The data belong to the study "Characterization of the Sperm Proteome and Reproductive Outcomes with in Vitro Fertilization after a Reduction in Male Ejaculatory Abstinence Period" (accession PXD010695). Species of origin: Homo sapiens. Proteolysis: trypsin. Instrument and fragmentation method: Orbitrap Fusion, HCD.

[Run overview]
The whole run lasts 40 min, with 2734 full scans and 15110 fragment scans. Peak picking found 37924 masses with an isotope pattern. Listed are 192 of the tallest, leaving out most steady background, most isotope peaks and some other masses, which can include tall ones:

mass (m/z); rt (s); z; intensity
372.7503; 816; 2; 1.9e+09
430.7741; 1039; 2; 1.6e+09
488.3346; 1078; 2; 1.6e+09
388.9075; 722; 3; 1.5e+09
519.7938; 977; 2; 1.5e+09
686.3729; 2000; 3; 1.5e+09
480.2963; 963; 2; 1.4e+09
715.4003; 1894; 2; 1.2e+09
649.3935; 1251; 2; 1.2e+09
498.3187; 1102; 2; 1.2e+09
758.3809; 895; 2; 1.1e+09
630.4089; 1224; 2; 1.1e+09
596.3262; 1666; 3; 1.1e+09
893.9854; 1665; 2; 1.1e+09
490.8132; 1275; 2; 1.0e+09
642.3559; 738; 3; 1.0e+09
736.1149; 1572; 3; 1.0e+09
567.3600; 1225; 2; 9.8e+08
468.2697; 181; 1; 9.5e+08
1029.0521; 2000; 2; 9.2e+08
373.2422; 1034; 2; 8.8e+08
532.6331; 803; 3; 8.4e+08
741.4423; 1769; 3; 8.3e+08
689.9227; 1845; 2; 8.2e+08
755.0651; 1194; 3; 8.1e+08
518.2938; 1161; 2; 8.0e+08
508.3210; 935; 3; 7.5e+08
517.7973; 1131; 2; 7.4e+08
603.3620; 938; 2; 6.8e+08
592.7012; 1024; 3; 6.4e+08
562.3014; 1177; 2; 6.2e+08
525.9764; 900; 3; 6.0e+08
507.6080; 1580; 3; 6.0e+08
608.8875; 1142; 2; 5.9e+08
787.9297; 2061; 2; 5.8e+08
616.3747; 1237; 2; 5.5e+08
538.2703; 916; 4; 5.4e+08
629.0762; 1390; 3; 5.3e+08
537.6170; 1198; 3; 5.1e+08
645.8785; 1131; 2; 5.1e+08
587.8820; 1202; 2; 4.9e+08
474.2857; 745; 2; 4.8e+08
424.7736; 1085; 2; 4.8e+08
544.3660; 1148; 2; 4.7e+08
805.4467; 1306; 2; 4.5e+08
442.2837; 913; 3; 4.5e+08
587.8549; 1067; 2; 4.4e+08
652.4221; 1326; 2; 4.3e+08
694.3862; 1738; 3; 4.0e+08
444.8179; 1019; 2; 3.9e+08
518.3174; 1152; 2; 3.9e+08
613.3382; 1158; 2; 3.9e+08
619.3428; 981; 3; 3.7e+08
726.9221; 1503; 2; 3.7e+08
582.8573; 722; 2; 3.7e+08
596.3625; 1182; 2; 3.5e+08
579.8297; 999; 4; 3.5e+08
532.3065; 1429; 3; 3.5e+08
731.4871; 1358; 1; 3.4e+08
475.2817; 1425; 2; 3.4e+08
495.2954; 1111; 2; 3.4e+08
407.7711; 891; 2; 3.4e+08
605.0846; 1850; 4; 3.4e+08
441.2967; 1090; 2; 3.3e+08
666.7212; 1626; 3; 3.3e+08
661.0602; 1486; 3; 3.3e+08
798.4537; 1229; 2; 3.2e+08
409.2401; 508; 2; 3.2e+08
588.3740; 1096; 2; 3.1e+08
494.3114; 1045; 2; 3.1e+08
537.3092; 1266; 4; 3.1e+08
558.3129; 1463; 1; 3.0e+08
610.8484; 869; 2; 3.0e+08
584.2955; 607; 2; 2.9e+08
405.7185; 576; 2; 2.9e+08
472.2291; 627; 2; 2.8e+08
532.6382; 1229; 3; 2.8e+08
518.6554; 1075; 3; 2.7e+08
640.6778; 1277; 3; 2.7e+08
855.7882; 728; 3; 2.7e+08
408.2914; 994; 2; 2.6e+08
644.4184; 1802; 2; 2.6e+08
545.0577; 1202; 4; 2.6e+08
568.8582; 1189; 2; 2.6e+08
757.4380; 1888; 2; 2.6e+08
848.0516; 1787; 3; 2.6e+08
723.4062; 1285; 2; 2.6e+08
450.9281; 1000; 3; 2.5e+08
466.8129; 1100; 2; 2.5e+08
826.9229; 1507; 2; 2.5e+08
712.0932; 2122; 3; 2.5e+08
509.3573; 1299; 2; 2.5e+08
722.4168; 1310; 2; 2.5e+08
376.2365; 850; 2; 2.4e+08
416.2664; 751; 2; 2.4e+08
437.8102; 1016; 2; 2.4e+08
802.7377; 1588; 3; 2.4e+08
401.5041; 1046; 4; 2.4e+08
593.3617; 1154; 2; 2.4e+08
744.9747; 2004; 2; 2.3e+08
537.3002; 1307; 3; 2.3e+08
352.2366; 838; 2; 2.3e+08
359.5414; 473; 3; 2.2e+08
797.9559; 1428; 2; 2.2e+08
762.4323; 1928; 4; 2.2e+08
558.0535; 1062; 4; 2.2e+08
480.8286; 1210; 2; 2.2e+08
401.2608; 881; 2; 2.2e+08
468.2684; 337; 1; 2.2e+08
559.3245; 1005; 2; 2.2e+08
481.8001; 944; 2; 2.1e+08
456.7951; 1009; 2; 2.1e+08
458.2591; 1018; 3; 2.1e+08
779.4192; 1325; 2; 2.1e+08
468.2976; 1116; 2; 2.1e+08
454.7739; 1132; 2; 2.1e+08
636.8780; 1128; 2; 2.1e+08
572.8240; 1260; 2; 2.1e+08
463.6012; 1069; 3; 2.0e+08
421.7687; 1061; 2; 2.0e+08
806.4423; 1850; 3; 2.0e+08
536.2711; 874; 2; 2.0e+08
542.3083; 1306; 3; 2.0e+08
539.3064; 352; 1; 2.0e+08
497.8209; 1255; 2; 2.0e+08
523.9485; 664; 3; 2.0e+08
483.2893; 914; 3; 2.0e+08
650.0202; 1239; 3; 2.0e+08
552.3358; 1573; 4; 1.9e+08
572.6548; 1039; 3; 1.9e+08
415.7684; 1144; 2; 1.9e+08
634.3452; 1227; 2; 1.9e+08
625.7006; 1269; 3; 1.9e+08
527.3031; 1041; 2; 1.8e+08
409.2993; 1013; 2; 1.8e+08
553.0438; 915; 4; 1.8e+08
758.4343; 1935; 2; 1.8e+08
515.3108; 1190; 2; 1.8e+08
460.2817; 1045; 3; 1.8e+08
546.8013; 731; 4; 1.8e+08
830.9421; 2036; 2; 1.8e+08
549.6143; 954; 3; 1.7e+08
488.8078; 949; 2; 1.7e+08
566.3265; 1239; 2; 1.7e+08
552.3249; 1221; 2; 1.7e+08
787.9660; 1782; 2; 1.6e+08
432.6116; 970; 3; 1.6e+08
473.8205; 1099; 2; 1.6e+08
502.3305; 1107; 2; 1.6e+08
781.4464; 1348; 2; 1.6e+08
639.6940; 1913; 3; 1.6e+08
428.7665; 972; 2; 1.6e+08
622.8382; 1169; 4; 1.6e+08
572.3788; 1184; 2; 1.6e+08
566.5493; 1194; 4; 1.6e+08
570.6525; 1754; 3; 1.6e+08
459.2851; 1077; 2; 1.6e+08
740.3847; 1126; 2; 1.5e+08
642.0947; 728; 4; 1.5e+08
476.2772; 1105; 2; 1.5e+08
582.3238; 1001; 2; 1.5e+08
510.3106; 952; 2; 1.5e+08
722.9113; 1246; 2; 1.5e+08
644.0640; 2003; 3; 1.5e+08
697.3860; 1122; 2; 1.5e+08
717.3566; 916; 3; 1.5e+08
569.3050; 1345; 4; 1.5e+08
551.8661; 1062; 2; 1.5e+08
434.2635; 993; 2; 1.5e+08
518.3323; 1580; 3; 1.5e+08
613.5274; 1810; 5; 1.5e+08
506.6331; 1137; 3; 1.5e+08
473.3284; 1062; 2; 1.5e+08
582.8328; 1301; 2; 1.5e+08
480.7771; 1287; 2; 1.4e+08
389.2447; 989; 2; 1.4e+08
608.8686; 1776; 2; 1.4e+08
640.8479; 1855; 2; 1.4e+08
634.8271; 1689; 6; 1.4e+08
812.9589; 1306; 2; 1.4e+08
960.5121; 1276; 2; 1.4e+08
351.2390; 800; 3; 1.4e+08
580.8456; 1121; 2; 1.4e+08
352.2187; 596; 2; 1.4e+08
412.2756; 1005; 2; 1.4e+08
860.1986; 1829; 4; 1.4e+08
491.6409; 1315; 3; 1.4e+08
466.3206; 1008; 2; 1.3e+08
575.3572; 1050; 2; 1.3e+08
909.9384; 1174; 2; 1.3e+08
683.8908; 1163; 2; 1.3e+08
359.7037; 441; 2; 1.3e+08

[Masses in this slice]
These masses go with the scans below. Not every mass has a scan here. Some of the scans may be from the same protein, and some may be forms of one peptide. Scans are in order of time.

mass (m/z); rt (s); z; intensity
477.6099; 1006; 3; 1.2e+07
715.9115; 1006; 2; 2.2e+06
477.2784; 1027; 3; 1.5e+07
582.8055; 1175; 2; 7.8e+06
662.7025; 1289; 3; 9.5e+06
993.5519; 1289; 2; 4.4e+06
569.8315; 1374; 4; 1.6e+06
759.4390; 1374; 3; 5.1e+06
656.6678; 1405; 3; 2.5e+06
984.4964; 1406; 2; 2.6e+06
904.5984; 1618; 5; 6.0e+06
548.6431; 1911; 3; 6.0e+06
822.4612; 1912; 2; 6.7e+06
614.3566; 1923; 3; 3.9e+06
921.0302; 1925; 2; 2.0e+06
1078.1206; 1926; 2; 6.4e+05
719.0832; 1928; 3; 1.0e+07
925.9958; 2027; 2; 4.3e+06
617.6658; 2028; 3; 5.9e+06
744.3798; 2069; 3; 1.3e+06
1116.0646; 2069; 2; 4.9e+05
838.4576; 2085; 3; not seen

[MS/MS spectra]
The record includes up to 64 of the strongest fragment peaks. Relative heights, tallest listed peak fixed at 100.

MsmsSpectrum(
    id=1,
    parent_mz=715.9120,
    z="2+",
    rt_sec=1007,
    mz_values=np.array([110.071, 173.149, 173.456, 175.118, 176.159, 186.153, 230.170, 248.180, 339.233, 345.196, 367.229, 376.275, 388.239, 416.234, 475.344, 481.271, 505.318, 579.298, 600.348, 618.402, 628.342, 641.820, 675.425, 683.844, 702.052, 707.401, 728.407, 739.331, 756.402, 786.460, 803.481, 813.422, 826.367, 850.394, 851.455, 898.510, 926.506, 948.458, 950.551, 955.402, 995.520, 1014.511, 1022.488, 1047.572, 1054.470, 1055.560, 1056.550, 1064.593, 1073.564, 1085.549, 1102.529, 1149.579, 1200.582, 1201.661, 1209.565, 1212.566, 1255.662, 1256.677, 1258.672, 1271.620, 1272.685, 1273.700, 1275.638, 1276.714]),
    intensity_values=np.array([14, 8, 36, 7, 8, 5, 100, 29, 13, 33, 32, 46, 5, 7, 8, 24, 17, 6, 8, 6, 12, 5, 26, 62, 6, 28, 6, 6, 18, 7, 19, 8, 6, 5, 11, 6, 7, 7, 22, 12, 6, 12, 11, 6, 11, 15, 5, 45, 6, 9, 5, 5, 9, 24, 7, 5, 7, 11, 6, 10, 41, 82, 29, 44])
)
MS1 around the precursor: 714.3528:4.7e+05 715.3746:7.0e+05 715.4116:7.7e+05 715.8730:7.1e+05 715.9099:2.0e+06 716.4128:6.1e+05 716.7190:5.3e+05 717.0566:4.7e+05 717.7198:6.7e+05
Likeliest peptide: [TMT6plex]-HNFQGIEK[TMT6plex]
Est. probability: 0.99
Competing matches: none found
Labelled peaks:
imm(H): 110.071
intact tag: 230.170
a1: 339.233
b1: 367.229
y1: 376.275
b2: 481.271
y2: 505.318
a3: 600.348
y3: 618.402
b3: 628.342
y4: 675.425
p-NH3^2: 707.401
a4: 728.407
b4: 756.402
y5-NH3: 786.460
y5: 803.481
b5: 813.422
a6: 898.510
b6: 926.506
y6: 950.551
y7-NH3: 1047.572
y7: 1064.593

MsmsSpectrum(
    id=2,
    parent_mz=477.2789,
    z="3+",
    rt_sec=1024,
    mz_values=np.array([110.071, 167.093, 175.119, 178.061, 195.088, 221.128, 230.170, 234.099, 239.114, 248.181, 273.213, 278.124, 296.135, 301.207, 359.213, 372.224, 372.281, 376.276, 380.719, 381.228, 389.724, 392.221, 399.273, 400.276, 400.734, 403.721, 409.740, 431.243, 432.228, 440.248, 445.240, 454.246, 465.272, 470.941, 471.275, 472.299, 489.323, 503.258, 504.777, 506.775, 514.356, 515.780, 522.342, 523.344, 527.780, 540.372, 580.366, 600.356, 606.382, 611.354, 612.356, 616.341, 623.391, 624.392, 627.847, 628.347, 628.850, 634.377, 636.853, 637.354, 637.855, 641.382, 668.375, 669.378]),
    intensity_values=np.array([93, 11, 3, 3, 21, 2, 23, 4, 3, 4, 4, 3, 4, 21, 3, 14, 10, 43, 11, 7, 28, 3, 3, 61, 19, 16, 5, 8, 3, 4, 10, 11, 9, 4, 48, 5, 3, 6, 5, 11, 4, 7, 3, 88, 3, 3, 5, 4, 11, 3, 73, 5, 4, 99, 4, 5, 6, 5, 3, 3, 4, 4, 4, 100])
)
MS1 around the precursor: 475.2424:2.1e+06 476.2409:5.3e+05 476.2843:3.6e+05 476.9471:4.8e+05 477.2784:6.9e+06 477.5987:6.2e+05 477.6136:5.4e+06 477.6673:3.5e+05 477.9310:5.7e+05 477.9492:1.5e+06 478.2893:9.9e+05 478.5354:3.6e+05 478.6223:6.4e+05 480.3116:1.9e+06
Likeliest peptide: [TMT6plex]-AVPDGHTFK[TMT6plex]
Est. probability: 0.99
Competing matches: none found
Labelled peaks:
imm(H): 110.071
GH-CO internal: 167.093
GH internal: 195.088
intact tag: 230.170
HT internal: 239.114
a1: 273.213
GHT-H2O internal: 278.124
GHT internal: 296.135
b1: 301.207
y4-H2O^2: 372.224
a2: 372.281
y1: 376.276
y4^2: 381.228
b2: 400.276
y5-H2O^2: 400.734
b6^2: 403.721
y5^2: 409.740
b7-H2O^2: 445.240
b7^2: 454.246
p-H2O^3: 471.275
y7-H2O^2: 506.775
y7^2: 515.780
y2: 523.344
b8^2: 527.780
y3-H2O: 606.382
b4: 612.356
y3: 624.392
a5: 641.382
b5: 669.378

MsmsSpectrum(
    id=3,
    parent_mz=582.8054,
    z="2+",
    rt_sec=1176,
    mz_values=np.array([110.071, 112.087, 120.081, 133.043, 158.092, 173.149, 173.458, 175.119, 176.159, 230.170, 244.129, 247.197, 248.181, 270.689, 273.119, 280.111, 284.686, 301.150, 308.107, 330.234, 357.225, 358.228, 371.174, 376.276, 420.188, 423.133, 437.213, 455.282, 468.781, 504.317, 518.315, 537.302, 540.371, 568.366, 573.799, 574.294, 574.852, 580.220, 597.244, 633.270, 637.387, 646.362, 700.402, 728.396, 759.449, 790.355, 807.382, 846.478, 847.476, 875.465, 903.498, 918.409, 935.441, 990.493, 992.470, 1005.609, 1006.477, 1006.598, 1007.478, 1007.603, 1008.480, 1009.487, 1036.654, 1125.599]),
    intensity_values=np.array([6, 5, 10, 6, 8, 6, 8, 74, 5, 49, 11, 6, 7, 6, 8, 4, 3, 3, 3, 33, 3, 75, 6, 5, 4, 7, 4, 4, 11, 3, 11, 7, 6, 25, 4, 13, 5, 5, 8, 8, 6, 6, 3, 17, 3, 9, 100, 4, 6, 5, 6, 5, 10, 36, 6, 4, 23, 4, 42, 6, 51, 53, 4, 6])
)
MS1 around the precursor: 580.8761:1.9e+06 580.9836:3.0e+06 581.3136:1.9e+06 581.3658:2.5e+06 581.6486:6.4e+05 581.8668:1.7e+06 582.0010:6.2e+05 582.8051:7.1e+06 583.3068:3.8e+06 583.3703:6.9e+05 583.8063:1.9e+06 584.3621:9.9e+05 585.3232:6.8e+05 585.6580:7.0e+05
Likeliest peptide: [TMT6plex]-QPIC[Carbamidomethyl]FDR
Est. probability: 0.99
Competing matches: none found
Labelled peaks:
imm(R-NH3): 112.087
imm(F): 120.081
imm(C(cam)): 133.043
y1-NH3: 158.092
y1: 175.119
intact tag: 230.170
y2-NH3: 273.119
C[Carbamidomethyl]F-CO internal: 280.111
C[Carbamidomethyl]F internal: 308.107
a1: 330.234
b1: 358.228
PIC[Carbamidomethyl] internal: 371.174
y3-NH3: 420.188
C[Carbamidomethyl]FD internal: 423.133
y3: 437.213
b2: 455.282
a3: 540.371
b3: 568.366
p-H2O^2: 573.799
p-NH3^2: 574.294
y4-NH3: 580.220
y4: 597.244
PIC[Carbamidomethyl]FD internal: 633.270
a4: 700.402
b4: 728.396
y6-NH3: 790.355
y6: 807.382
b5: 875.465
b6: 990.493

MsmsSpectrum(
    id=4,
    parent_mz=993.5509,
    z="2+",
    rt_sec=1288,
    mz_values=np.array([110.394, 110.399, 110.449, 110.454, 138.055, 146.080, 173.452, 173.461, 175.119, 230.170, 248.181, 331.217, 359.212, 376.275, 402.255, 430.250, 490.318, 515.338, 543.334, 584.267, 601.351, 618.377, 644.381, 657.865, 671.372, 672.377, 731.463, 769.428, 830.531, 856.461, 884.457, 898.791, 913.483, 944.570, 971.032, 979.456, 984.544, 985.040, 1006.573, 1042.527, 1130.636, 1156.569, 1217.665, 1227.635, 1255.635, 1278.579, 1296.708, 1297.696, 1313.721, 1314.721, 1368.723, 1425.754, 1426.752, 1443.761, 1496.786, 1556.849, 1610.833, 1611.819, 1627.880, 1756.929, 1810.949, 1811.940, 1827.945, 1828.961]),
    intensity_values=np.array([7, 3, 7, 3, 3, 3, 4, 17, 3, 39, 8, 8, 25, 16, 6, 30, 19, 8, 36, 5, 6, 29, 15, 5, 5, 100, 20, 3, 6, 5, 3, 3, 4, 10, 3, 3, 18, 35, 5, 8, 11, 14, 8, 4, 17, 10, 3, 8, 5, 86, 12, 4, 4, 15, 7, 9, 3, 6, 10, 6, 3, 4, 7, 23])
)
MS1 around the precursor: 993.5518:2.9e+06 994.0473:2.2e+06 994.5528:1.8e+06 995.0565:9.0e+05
Likeliest peptide: [TMT6plex]-EALEPSGENVIQNK[TMT6plex]
Est. probability: 0.99
Competing matches: none found
Labelled peaks:
intact tag: 230.170
a1: 331.217
b1: 359.212
y1: 376.275
a2: 402.255
b2: 430.250
y2: 490.318
a3: 515.338
b3: 543.334
PSGENV internal: 584.267
y3-NH3: 601.351
y3: 618.377
a4: 644.381
y10^2: 657.865
b4: 672.377
y4: 731.463
b5: 769.428
y5: 830.531
b6: 856.461
b7: 913.483
y6: 944.570
p-H2O^2: 984.544
p-NH3^2: 985.040
b8: 1042.527
y8: 1130.636
b9: 1156.569
y9: 1217.665
a10: 1227.635
b10: 1255.635
y10-H2O: 1296.708
y10-NH3: 1297.696
y10: 1314.721
b11: 1368.723
y11-H2O: 1425.754
y11-H2O+i: 1426.752
y11: 1443.761
b12: 1496.786
y12: 1556.849
b13: 1610.833
y13: 1627.880

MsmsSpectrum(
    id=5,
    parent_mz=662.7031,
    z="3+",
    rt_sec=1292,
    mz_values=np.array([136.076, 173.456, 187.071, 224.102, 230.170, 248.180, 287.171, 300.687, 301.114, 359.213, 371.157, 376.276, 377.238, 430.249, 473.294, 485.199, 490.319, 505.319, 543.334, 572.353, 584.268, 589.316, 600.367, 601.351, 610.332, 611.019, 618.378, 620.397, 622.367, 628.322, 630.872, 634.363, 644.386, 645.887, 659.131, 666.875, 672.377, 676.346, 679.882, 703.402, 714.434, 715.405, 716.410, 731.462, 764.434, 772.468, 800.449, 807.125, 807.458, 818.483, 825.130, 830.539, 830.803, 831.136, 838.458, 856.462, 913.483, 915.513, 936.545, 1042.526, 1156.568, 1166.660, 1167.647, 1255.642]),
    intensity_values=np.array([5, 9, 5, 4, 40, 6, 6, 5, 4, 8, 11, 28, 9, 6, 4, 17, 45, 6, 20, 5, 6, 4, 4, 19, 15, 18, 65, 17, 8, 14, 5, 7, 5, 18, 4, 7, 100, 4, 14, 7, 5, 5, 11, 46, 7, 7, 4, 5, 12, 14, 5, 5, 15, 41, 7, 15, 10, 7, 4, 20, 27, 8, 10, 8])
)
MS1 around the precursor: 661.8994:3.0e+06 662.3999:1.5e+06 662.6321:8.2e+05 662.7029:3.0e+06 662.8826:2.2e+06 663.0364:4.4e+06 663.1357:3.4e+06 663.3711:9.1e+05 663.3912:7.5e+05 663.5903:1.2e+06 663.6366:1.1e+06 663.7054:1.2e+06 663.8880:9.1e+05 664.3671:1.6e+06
Same neutral mass as scan 4, in a different charge state and at about the same time. The peaks in common include scan 4's b7, b8, b9, b10, y1, y2, y3 and y4.
Likeliest peptide: [TMT6plex]-EALEPSGENVIQNK[TMT6plex]
Est. probability: 0.99
Competing matches: none found
Labelled peaks:
GE internal: 187.071
intact tag: 230.170
GEN internal: 301.114
b1: 359.213
EPSG internal: 371.157
y1: 376.276
b2: 430.249
y2-NH3: 473.294
PSGEN internal: 485.199
y2: 490.319
b3: 543.334
PSGENV internal: 584.268
y3-H2O: 600.367
y3-NH3: 601.351
y3: 618.378
a4: 644.386
b4: 672.377
y4-NH3: 714.434
y4: 731.462
b6-H2O: 838.458
b6: 856.462
b7: 913.483
b8: 1042.526
b9: 1156.568
b10: 1255.642

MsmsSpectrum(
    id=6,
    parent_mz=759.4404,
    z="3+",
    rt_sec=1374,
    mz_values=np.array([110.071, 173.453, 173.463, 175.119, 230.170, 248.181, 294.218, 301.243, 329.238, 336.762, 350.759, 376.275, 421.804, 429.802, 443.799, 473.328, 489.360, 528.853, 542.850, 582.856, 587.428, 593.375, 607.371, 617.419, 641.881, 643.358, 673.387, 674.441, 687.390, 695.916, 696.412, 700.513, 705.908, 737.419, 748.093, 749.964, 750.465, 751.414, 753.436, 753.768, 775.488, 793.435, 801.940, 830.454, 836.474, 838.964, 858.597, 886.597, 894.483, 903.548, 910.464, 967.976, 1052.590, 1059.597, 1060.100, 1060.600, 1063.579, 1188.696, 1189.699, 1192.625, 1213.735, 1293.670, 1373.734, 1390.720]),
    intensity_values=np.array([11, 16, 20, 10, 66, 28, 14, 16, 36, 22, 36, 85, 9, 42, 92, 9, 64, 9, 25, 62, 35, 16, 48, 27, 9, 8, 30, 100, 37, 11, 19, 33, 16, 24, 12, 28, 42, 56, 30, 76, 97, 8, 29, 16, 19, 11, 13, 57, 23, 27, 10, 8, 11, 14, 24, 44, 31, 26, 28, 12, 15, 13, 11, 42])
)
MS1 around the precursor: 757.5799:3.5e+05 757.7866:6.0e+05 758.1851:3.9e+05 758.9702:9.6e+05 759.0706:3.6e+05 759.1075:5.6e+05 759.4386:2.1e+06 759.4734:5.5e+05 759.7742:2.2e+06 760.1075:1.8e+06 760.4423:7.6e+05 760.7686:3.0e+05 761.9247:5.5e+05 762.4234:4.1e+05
Likeliest peptide: [TMT6plex]-K[TMT6plex]IWPTEC[Carbamidomethyl]QTGQLK[TMT6plex]
Est. probability: 0.99
Competing matches: none found
Labelled peaks:
intact tag: 230.170
b1^2: 294.218
b2^2: 350.759
y1: 376.275
b3^2: 443.799
y2: 489.360
b5^2: 542.850
b1: 587.428
b6^2: 607.371
y3: 617.419
y4: 674.441
b7^2: 687.390
b2: 700.513
b8^2: 751.414
p-H2O^3: 753.436
p-NH3^3: 753.768
y5: 775.488
b9^2: 801.940
b10^2: 830.454
a3: 858.597
b3: 886.597
b11^2: 894.483
y6: 903.548
y7: 1063.579
y8: 1192.625
b6: 1213.735
y9: 1293.670
y10: 1390.720

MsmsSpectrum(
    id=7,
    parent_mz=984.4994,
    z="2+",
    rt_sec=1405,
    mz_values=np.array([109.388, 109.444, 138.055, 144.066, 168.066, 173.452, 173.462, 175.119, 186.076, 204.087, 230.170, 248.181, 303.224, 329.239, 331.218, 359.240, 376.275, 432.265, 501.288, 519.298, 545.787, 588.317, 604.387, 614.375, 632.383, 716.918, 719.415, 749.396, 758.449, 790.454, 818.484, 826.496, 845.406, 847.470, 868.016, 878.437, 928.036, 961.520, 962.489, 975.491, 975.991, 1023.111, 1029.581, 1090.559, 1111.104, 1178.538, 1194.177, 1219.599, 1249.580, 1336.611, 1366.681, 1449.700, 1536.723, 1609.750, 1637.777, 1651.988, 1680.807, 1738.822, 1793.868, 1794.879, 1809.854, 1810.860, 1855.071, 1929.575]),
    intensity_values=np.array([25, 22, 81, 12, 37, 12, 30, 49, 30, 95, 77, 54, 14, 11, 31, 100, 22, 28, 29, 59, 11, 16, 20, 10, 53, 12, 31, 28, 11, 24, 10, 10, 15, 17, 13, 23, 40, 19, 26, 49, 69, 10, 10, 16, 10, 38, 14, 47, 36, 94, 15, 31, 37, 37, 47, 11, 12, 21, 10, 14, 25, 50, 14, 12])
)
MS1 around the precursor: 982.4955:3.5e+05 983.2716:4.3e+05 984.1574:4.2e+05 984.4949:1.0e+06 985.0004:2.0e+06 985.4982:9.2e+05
Likeliest peptide: [TMT6plex]-TTSISAGNEEFQDAIR
Est. probability: 0.99
Competing matches: none found
Labelled peaks:
y1: 175.119
intact tag: 230.170
a1: 303.224
b1: 331.218
y3: 359.240
b2: 432.265
b3-H2O: 501.288
b3: 519.298
a4: 604.387
b4-H2O: 614.375
b4: 632.383
b5: 719.415
y6: 749.396
b6: 790.454
b7: 847.470
y7: 878.437
b8: 961.520
p-H2O^2: 975.491
p-NH3^2: 975.991
b9: 1090.559
y10: 1178.538
b10: 1219.599
y11: 1249.580
y12: 1336.611
b11: 1366.681
y13: 1449.700
y14: 1536.723
b13: 1609.750
y15: 1637.777
b14: 1680.807
b15: 1793.868
b15+i: 1794.879

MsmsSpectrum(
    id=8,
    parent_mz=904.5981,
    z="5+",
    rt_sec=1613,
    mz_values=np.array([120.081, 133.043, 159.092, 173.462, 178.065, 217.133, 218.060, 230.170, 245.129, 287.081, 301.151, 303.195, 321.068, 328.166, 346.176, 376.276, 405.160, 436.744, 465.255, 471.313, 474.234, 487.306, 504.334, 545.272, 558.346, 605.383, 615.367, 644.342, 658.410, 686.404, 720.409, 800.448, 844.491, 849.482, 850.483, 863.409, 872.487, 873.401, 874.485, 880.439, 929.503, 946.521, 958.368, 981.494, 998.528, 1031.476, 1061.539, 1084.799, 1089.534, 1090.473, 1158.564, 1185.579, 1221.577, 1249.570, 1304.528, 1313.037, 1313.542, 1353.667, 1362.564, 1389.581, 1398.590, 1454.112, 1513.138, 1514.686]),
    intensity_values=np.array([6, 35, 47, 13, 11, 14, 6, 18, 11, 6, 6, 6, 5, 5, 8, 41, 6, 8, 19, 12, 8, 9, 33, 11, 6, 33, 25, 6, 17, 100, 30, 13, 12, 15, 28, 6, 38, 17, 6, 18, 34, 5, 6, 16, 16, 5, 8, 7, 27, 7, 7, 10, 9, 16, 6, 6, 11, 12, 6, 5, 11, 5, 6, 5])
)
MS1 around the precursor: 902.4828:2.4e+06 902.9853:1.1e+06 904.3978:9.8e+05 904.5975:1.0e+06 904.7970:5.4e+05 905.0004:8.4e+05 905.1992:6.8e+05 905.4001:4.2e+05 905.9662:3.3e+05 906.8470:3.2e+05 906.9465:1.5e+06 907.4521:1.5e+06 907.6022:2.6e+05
Likeliest peptide: [TMT6plex]-LQSGAWGC[Carbamidomethyl]C[Carbamidomethyl]PFTQAVC[Carbamidomethyl]C[Carbamidomethyl]EDHIHC[Carbamidomethyl]C[Carbamidomethyl]PAGFTC[Carbamidomethyl]DTQK[TMT6plex] with an M+2 precursor
Est. probability: 0.95
Competing matches: none found
Labelled peaks:
imm(F): 120.081
imm(C(cam)): 133.043
imm(W): 159.092
PF-CO internal: 217.133
GC[Carbamidomethyl] internal: 218.060
intact tag: 230.170
PF internal: 245.129
TQA internal: 301.151
y3^2: 303.195
C[Carbamidomethyl]C[Carbamidomethyl] internal: 321.068
PFT-H2O internal: 328.166
PFT internal: 346.176
y1: 376.276
C[Carbamidomethyl]PF internal: 405.160
b2: 471.313
PFTQ internal: 474.234
y2-NH3: 487.306
y2: 504.334
PFTQA internal: 545.272
b3: 558.346
y3: 605.383
b4: 615.367
PFTQAV internal: 644.342
a5: 658.410
b5: 686.404
y4: 720.409
a6: 844.491
y5-NH3: 863.409
b6: 872.487
y5: 880.439
b7: 929.503
y6: 981.494
a8: 1061.539
b8: 1089.534
y8: 1185.579
a9: 1221.577
b9: 1249.570
y19-NH3^2: 1304.528
y19^2: 1313.037
y19^2+i: 1313.542
y10: 1353.667
y20^2: 1362.564
y21-NH3^2: 1389.581

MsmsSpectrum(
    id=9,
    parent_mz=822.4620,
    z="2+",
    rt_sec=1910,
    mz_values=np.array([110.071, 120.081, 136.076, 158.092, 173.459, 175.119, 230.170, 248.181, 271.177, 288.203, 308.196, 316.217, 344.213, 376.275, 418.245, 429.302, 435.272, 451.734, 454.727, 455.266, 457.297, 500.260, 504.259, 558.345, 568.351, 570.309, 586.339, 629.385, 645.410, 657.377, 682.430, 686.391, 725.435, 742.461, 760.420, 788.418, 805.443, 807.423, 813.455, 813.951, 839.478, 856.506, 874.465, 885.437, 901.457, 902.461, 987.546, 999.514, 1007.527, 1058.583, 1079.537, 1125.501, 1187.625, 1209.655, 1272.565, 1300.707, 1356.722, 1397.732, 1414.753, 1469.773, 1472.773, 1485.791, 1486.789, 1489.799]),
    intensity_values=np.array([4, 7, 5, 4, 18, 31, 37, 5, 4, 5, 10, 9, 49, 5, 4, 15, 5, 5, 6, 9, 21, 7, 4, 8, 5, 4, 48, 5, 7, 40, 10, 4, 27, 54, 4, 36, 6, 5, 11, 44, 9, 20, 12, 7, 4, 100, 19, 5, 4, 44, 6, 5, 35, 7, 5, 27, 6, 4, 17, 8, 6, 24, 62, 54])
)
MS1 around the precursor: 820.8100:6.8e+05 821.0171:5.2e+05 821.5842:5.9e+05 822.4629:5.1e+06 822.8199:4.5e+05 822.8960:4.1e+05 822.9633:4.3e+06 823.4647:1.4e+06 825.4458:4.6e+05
Likeliest peptide: [TMT6plex]-NLEAMNPPLFLR
Est. probability: 0.99
Competing matches: none found
Labelled peaks:
imm(F): 120.081
y1-NH3: 158.092
y1: 175.119
intact tag: 230.170
y2-NH3: 271.177
y2: 288.203
PPL internal: 308.196
a1: 316.217
b1: 344.213
y3-NH3: 418.245
a2: 429.302
y3: 435.272
PPLF internal: 455.266
b2: 457.297
a3: 558.345
PPLFL internal: 568.351
b3: 586.339
a4: 629.385
y5: 645.410
b4: 657.377
y6-NH3: 725.435
y6: 742.461
a5: 760.420
b5: 788.418
p-H2O^2: 813.455
p-NH3^2: 813.951
y7-NH3: 839.478
y7: 856.506
a6: 874.465
b6-NH3: 885.437
b6: 902.461
y8: 987.546
b7: 999.514
y9: 1058.583
b8-NH3: 1079.537
y10: 1187.625
b9: 1209.655
y11: 1300.707
b10: 1356.722

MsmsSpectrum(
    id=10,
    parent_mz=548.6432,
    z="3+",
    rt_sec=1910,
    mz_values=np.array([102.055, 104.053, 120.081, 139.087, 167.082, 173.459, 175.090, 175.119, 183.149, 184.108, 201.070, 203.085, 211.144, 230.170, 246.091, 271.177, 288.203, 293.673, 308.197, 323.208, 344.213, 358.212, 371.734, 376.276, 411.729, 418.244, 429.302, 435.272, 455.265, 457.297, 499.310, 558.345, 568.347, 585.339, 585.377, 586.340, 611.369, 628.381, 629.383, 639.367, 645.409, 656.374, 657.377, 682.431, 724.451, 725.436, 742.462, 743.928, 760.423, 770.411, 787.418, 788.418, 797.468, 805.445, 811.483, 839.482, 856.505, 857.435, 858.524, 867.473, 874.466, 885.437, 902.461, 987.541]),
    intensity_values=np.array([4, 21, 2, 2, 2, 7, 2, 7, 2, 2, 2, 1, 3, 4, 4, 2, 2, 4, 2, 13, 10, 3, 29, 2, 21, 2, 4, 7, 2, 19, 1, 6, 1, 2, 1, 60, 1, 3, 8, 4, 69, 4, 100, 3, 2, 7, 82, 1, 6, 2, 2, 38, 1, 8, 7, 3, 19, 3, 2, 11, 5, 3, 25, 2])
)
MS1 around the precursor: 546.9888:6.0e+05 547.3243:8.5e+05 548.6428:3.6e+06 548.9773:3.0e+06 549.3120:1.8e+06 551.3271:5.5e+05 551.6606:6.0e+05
Same neutral mass as scan 9, at another charge and at about the same time. Shared peaks include scan 9's b6, y1, y2, y3, y5, y6, y7 and y8.
Likeliest peptide: [TMT6plex]-NLEAMNPPLFLR
Est. probability: 0.99
Competing matches: none found
Labelled peaks:
imm(E): 102.055
imm(M): 104.053
imm(F): 120.081
AM-CO internal: 175.090
y1: 175.119
PL-CO internal: 183.149
AM internal: 203.085
PL internal: 211.144
intact tag: 230.170
MN internal: 246.091
y2-NH3: 271.177
y2: 288.203
PPL internal: 308.197
y5^2: 323.208
b1: 344.213
PLF internal: 358.212
y6^2: 371.734
y3-NH3: 418.244
a2: 429.302
y3: 435.272
PPLF internal: 455.265
b2: 457.297
a3: 558.345
PPLFL internal: 568.347
b3: 586.340
y5-NH3: 628.381
a4: 629.383
b4-H2O: 639.367
y5: 645.409
b4: 657.377
y6-NH3: 725.436
y6: 742.462
a5: 760.423
b5-H2O: 770.411
b5: 788.418
y7-NH3: 839.482
y7: 856.505
a6: 874.466
b6-NH3: 885.437
b6: 902.461
y8: 987.541

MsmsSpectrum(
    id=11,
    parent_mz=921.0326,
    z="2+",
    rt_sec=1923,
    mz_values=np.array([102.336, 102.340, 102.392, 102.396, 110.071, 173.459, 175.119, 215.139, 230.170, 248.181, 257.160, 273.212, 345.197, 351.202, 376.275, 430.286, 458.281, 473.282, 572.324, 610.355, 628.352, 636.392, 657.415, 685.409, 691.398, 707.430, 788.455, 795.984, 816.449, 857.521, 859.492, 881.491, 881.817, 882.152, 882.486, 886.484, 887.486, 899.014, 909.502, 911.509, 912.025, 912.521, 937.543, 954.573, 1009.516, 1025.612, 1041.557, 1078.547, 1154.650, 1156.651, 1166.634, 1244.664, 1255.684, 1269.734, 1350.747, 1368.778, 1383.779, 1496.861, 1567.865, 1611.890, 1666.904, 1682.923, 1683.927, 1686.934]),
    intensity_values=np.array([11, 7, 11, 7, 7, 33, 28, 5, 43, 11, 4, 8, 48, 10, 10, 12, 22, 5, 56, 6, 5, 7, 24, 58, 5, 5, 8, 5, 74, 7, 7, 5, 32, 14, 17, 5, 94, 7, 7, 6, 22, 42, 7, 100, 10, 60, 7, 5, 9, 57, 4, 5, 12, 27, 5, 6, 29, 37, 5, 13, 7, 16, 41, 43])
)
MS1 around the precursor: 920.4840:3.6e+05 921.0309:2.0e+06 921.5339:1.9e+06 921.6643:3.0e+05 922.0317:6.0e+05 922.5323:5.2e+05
Likeliest peptide: [TMT6plex]-DLNLMAPGLTIQAVR
Est. probability: 0.99
Competing matches: none found
Labelled peaks:
y1: 175.119
LT internal: 215.139
intact tag: 230.170
y2-NH3: 257.160
b1: 345.197
a2: 430.286
b2: 458.281
y4: 473.282
b3: 572.324
PGLTIQ internal: 610.355
a4: 657.415
b4: 685.409
a5: 788.455
b5: 816.449
y8: 857.521
a6: 859.492
b6: 887.486
p-H2O^2: 912.025
p-NH3^2: 912.521
y9-NH3: 937.543
y9: 954.573
y10: 1025.612
b8: 1041.557
b9: 1154.650
y11: 1156.651
b10: 1255.684
y12: 1269.734
b11: 1368.778
y13: 1383.779
b13: 1567.865

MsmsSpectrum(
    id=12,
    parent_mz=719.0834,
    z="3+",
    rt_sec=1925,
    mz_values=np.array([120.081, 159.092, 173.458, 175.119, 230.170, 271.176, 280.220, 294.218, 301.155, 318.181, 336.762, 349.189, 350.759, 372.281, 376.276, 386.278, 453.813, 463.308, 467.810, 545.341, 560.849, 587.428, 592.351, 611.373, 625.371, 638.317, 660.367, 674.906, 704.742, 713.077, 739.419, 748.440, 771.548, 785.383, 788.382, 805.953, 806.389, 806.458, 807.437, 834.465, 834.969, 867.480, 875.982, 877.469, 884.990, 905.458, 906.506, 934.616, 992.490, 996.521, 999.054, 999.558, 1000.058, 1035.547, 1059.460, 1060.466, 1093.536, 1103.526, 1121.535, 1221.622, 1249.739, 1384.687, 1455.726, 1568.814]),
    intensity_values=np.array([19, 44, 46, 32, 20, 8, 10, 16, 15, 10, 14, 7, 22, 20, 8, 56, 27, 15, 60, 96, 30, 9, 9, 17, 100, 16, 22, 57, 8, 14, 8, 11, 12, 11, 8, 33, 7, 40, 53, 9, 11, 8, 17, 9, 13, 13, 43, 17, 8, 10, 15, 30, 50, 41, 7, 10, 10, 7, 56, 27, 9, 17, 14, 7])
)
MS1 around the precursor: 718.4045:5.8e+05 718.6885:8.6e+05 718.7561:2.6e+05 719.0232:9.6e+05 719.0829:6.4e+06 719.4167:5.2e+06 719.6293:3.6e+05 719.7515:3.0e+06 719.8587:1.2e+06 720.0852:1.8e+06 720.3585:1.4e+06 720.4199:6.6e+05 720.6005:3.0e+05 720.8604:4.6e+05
Likeliest peptide: [TMT6plex]-K[TMT6plex]IAYWEVFDGTVIR
Est. probability: 0.99
Competing matches: none found
Labelled peaks:
imm(F): 120.081
imm(W): 159.092
y1: 175.119
intact tag: 230.170
y2-NH3: 271.176
b1^2: 294.218
b2^2: 350.759
b3^2: 386.278
b4^2: 467.810
y5: 545.341
b5^2: 560.849
b1: 587.428
b6^2: 625.371
y6: 660.367
b7^2: 674.906
p-H2O^3: 713.077
b8^2: 748.440
b3: 771.548
b9^2: 805.953
b9^2+i: 806.458
y7: 807.437
b10^2: 834.465
b10^2+i: 834.969
b11-H2O^2: 875.982
b11^2: 884.990
y8: 906.506
b4: 934.616
y9: 1035.547
y10: 1221.622
b6: 1249.739
y11: 1384.687
y12: 1455.726
y13: 1568.814

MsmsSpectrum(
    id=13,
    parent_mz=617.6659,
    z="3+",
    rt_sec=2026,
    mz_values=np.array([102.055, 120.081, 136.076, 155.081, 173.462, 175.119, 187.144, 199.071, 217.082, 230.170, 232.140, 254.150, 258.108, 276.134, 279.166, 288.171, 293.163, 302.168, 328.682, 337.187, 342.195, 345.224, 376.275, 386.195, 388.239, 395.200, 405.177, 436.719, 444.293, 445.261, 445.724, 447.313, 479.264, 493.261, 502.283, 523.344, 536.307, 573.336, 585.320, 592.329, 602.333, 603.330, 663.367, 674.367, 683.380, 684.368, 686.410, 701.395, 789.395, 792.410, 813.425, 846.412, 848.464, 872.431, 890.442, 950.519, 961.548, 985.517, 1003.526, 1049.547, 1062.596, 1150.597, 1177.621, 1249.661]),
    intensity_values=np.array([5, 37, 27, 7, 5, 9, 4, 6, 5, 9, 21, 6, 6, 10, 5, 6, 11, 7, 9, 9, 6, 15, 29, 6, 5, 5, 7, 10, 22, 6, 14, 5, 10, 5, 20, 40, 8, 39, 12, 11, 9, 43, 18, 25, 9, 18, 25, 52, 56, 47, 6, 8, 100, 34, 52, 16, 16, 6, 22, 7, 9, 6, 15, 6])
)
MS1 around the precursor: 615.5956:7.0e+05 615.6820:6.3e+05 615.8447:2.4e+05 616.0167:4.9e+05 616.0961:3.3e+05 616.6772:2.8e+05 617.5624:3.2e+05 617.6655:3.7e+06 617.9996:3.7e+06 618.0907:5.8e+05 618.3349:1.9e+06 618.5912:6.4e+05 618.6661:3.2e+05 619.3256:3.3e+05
Likeliest peptide: [TMT6plex]-ASNTADTLFQEVLGR
Est. probability: 0.99
Competing matches: none found
Labelled peaks:
imm(E): 102.055
imm(F): 120.081
y1: 175.119
DT-H2O internal: 199.071
DT internal: 217.082
intact tag: 230.170
y2: 232.140
QE internal: 258.108
FQ internal: 276.134
y6-H2O^2: 342.195
y3: 345.224
b2: 388.239
FQE internal: 405.177
y4: 444.293
b3: 502.283
y5: 573.336
b4-H2O: 585.320
b4: 603.330
b5: 674.367
y6-H2O: 683.380
y6-NH3: 684.368
y6: 701.395
b6: 789.395
y7: 848.464
b7-H2O: 872.431
b7: 890.442
y8: 961.548
b8-H2O: 985.517
b8: 1003.526
y9: 1062.596
b9: 1150.597
y10: 1177.621

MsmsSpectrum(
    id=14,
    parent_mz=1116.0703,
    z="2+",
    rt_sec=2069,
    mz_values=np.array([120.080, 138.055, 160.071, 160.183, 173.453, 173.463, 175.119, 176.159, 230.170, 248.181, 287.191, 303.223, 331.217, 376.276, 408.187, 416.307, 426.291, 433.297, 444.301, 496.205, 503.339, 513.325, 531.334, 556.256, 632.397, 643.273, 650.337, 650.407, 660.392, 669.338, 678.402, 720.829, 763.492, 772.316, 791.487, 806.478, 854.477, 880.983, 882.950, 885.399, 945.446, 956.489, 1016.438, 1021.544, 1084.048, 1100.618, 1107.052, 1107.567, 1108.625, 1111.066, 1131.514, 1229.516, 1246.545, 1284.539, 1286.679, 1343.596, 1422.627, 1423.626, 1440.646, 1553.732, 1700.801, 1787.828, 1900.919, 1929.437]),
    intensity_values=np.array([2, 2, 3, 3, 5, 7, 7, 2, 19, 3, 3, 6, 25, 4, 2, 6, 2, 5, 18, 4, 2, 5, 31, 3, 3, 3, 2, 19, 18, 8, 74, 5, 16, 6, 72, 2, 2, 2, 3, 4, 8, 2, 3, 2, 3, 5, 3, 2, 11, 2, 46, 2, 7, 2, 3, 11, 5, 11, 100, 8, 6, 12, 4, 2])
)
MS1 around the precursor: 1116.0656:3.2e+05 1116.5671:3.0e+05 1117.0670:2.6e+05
Likeliest peptide: [TMT6plex]-TISFIPPDGEFELMSYR
Est. probability: 0.99
Competing matches: none found
Labelled peaks:
imm(F): 120.080
y1: 175.119
intact tag: 230.170
a1: 303.223
b1: 331.217
y3-NH3: 408.187
a2: 416.307
b2-H2O: 426.291
b2: 444.301
PPDGE internal: 496.205
a3: 503.339
b3-H2O: 513.325
b3: 531.334
y4: 556.256
PPDGEF internal: 643.273
a4: 650.407
b4-H2O: 660.392
y5: 669.338
b4: 678.402
y12^2: 720.829
a5: 763.492
b5: 791.487
y7: 945.446
b8: 1100.618
p-H2O^2: 1107.052
y9: 1131.514
y10-NH3: 1229.516
y10: 1246.545
b10: 1286.679
y11: 1343.596
y12-H2O: 1422.627
y12-NH3: 1423.626
y12: 1440.646
y13: 1553.732
y14: 1700.801
y15: 1787.828
y16: 1900.919

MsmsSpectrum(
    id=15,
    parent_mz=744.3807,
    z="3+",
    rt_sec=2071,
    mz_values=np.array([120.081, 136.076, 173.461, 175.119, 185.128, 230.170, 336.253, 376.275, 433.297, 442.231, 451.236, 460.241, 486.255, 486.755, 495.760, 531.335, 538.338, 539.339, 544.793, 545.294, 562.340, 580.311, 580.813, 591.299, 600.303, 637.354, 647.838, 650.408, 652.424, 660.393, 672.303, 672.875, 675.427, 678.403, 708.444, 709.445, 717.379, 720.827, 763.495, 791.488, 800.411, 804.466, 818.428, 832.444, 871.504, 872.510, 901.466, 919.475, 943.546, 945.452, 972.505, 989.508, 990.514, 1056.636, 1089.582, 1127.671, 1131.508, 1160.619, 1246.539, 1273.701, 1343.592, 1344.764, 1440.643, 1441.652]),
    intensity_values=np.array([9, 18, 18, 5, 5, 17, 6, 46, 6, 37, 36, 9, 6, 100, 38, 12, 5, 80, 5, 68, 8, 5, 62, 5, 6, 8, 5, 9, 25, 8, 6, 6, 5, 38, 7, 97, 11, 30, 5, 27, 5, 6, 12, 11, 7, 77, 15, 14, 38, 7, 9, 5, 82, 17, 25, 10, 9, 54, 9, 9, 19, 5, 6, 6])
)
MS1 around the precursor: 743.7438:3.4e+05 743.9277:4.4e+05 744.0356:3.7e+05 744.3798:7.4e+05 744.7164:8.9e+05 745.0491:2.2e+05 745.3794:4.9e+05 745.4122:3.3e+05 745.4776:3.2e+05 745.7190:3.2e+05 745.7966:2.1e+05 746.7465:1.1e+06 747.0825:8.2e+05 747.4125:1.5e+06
The same neutral mass as scan 14, in a different charge state and at about the same time. Recurring here: that scan's b5, y1, y7, y9, y10, y11, y12 and y12^2.
Likeliest peptide: [TMT6plex]-TISFIPPDGEFELMSYR
Est. probability: 0.90
Competing matches: none found
Labelled peaks:
imm(F): 120.081
imm(Y): 136.076
y1: 175.119
intact tag: 230.170
b3: 531.335
a4: 650.408
b4-H2O: 660.393
y11^2: 672.303
b4: 678.403
y12^2: 720.827
a5: 763.495
b5: 791.488
y7: 945.452
y9: 1131.508
y10: 1246.539
y11: 1343.592
y12: 1440.643
y12+i: 1441.652

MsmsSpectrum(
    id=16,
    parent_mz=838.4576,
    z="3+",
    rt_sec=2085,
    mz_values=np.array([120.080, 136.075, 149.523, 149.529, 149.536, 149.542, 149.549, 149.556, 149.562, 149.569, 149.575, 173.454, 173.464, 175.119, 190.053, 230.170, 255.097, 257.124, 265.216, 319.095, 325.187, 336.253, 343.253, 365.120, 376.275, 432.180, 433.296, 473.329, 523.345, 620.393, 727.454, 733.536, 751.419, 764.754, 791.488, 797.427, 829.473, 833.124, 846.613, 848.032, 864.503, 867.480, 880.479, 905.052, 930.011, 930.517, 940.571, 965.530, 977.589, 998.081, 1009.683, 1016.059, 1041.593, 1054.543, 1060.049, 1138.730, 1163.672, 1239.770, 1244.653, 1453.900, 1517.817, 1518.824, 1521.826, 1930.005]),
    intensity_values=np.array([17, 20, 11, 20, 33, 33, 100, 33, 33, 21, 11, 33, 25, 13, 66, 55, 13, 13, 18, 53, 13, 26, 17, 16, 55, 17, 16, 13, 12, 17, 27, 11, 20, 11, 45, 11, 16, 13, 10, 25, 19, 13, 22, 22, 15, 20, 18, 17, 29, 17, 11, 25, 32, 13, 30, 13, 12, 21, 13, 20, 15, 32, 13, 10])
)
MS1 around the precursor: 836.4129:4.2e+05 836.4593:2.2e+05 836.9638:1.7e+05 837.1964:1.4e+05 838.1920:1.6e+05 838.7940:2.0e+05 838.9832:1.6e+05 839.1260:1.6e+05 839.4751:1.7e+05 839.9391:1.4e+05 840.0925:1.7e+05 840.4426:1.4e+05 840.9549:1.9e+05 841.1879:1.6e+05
Likeliest peptide: [Acetyl]-M[Oxidation]ELSDANLQTLTEYLK[TMT6plex]K[TMT6plex]
Est. probability: 0.99
Competing matches: none found
Labelled peaks:
imm(Y): 136.075
b1: 190.053
intact tag: 230.170
b2-CH4SO: 255.097
b2: 319.095
y1: 376.275
b3: 432.180
y6^2: 620.393
y8^2: 727.454
y2: 733.536
y9^2: 791.488
y3: 846.613
y10^2: 848.032
y11^2: 905.052
y12^2: 940.571
y13^2: 998.081
y4: 1009.683
y14^2: 1041.593
y5: 1138.730
y6: 1239.770
y8: 1453.900

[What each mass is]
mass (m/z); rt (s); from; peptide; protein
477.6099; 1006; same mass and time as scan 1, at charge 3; [TMT6plex]-HNFQGIEK[TMT6plex]; EXOC2
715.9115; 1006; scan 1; [TMT6plex]-HNFQGIEK[TMT6plex]; EXOC2
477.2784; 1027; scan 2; [TMT6plex]-AVPDGHTFK[TMT6plex]; CEP76
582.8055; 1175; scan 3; [TMT6plex]-QPIC[Carbamidomethyl]FDR; CEP76
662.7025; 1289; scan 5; [TMT6plex]-EALEPSGENVIQNK[TMT6plex]; ERLIN1
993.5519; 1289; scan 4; [TMT6plex]-EALEPSGENVIQNK[TMT6plex]; ERLIN1
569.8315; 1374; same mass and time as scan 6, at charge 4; [TMT6plex]-K[TMT6plex]IWPTEC[Carbamidomethyl]QTGQLK[TMT6plex]; CFAP52
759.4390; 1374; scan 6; [TMT6plex]-K[TMT6plex]IWPTEC[Carbamidomethyl]QTGQLK[TMT6plex]; CFAP52
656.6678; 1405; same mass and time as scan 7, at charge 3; [TMT6plex]-TTSISAGNEEFQDAIR; CEP76
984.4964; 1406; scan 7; [TMT6plex]-TTSISAGNEEFQDAIR; CEP76
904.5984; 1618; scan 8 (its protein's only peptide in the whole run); [TMT6plex]-LQSGAWGC[Carbamidomethyl]C[Carbamidomethyl]PFTQAVC[Carbamidomethyl]C[Carbamidomethyl]EDHIHC[Carbamidomethyl]C[Carbamidomethyl]PAGFTC[Carbamidomethyl]DTQK[TMT6plex] with an M+2 precursor; GRN (rests on one peptide)
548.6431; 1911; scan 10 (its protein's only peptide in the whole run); [TMT6plex]-NLEAMNPPLFLR; UBE4A (rests on one peptide)
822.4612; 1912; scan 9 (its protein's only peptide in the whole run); [TMT6plex]-NLEAMNPPLFLR; UBE4A (rests on one peptide)
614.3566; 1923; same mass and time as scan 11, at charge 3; [TMT6plex]-DLNLMAPGLTIQAVR; ERLIN1
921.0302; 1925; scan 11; [TMT6plex]-DLNLMAPGLTIQAVR; ERLIN1
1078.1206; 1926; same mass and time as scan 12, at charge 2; [TMT6plex]-K[TMT6plex]IAYWEVFDGTVIR; CFAP52
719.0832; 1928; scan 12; [TMT6plex]-K[TMT6plex]IAYWEVFDGTVIR; CFAP52
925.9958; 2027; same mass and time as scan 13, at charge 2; [TMT6plex]-ASNTADTLFQEVLGR; EXOC2
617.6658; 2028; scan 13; [TMT6plex]-ASNTADTLFQEVLGR; EXOC2
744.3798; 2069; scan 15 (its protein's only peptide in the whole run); [TMT6plex]-TISFIPPDGEFELMSYR; AP1M1 (rests on one peptide)
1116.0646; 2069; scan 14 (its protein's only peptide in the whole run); [TMT6plex]-TISFIPPDGEFELMSYR; AP1M1 (rests on one peptide)
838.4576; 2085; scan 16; [Acetyl]-M[Oxidation]ELSDANLQTLTEYLK[TMT6plex]K[TMT6plex]; CSE1L

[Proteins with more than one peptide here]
- Scans 1 and 13: 2 peptides of Exocyst complex component 2 (EXOC2, Q96KP1). These scans cover residues 249-263 and 736-743 of its 924 residues.
- Scans 2, 3 and 7: 3 peptides of Centrosomal protein of 76 kDa (CEP76, Q8TAP6). These scans cover residues 86-92, 569-584 and 586-594 of its 659 residues.
- Scans 4, 5 and 11: 2 peptides of Erlin-1 (ERLIN1, O75477). These scans cover residues 157-171 and 331-344 of its 348 residues.
- Scans 6 and 12: 2 peptides of Cilia- and flagella-associated protein 52 (CFAP52, Q8N1V2). These scans cover residues 193-205 and 525-538 of its 620 residues.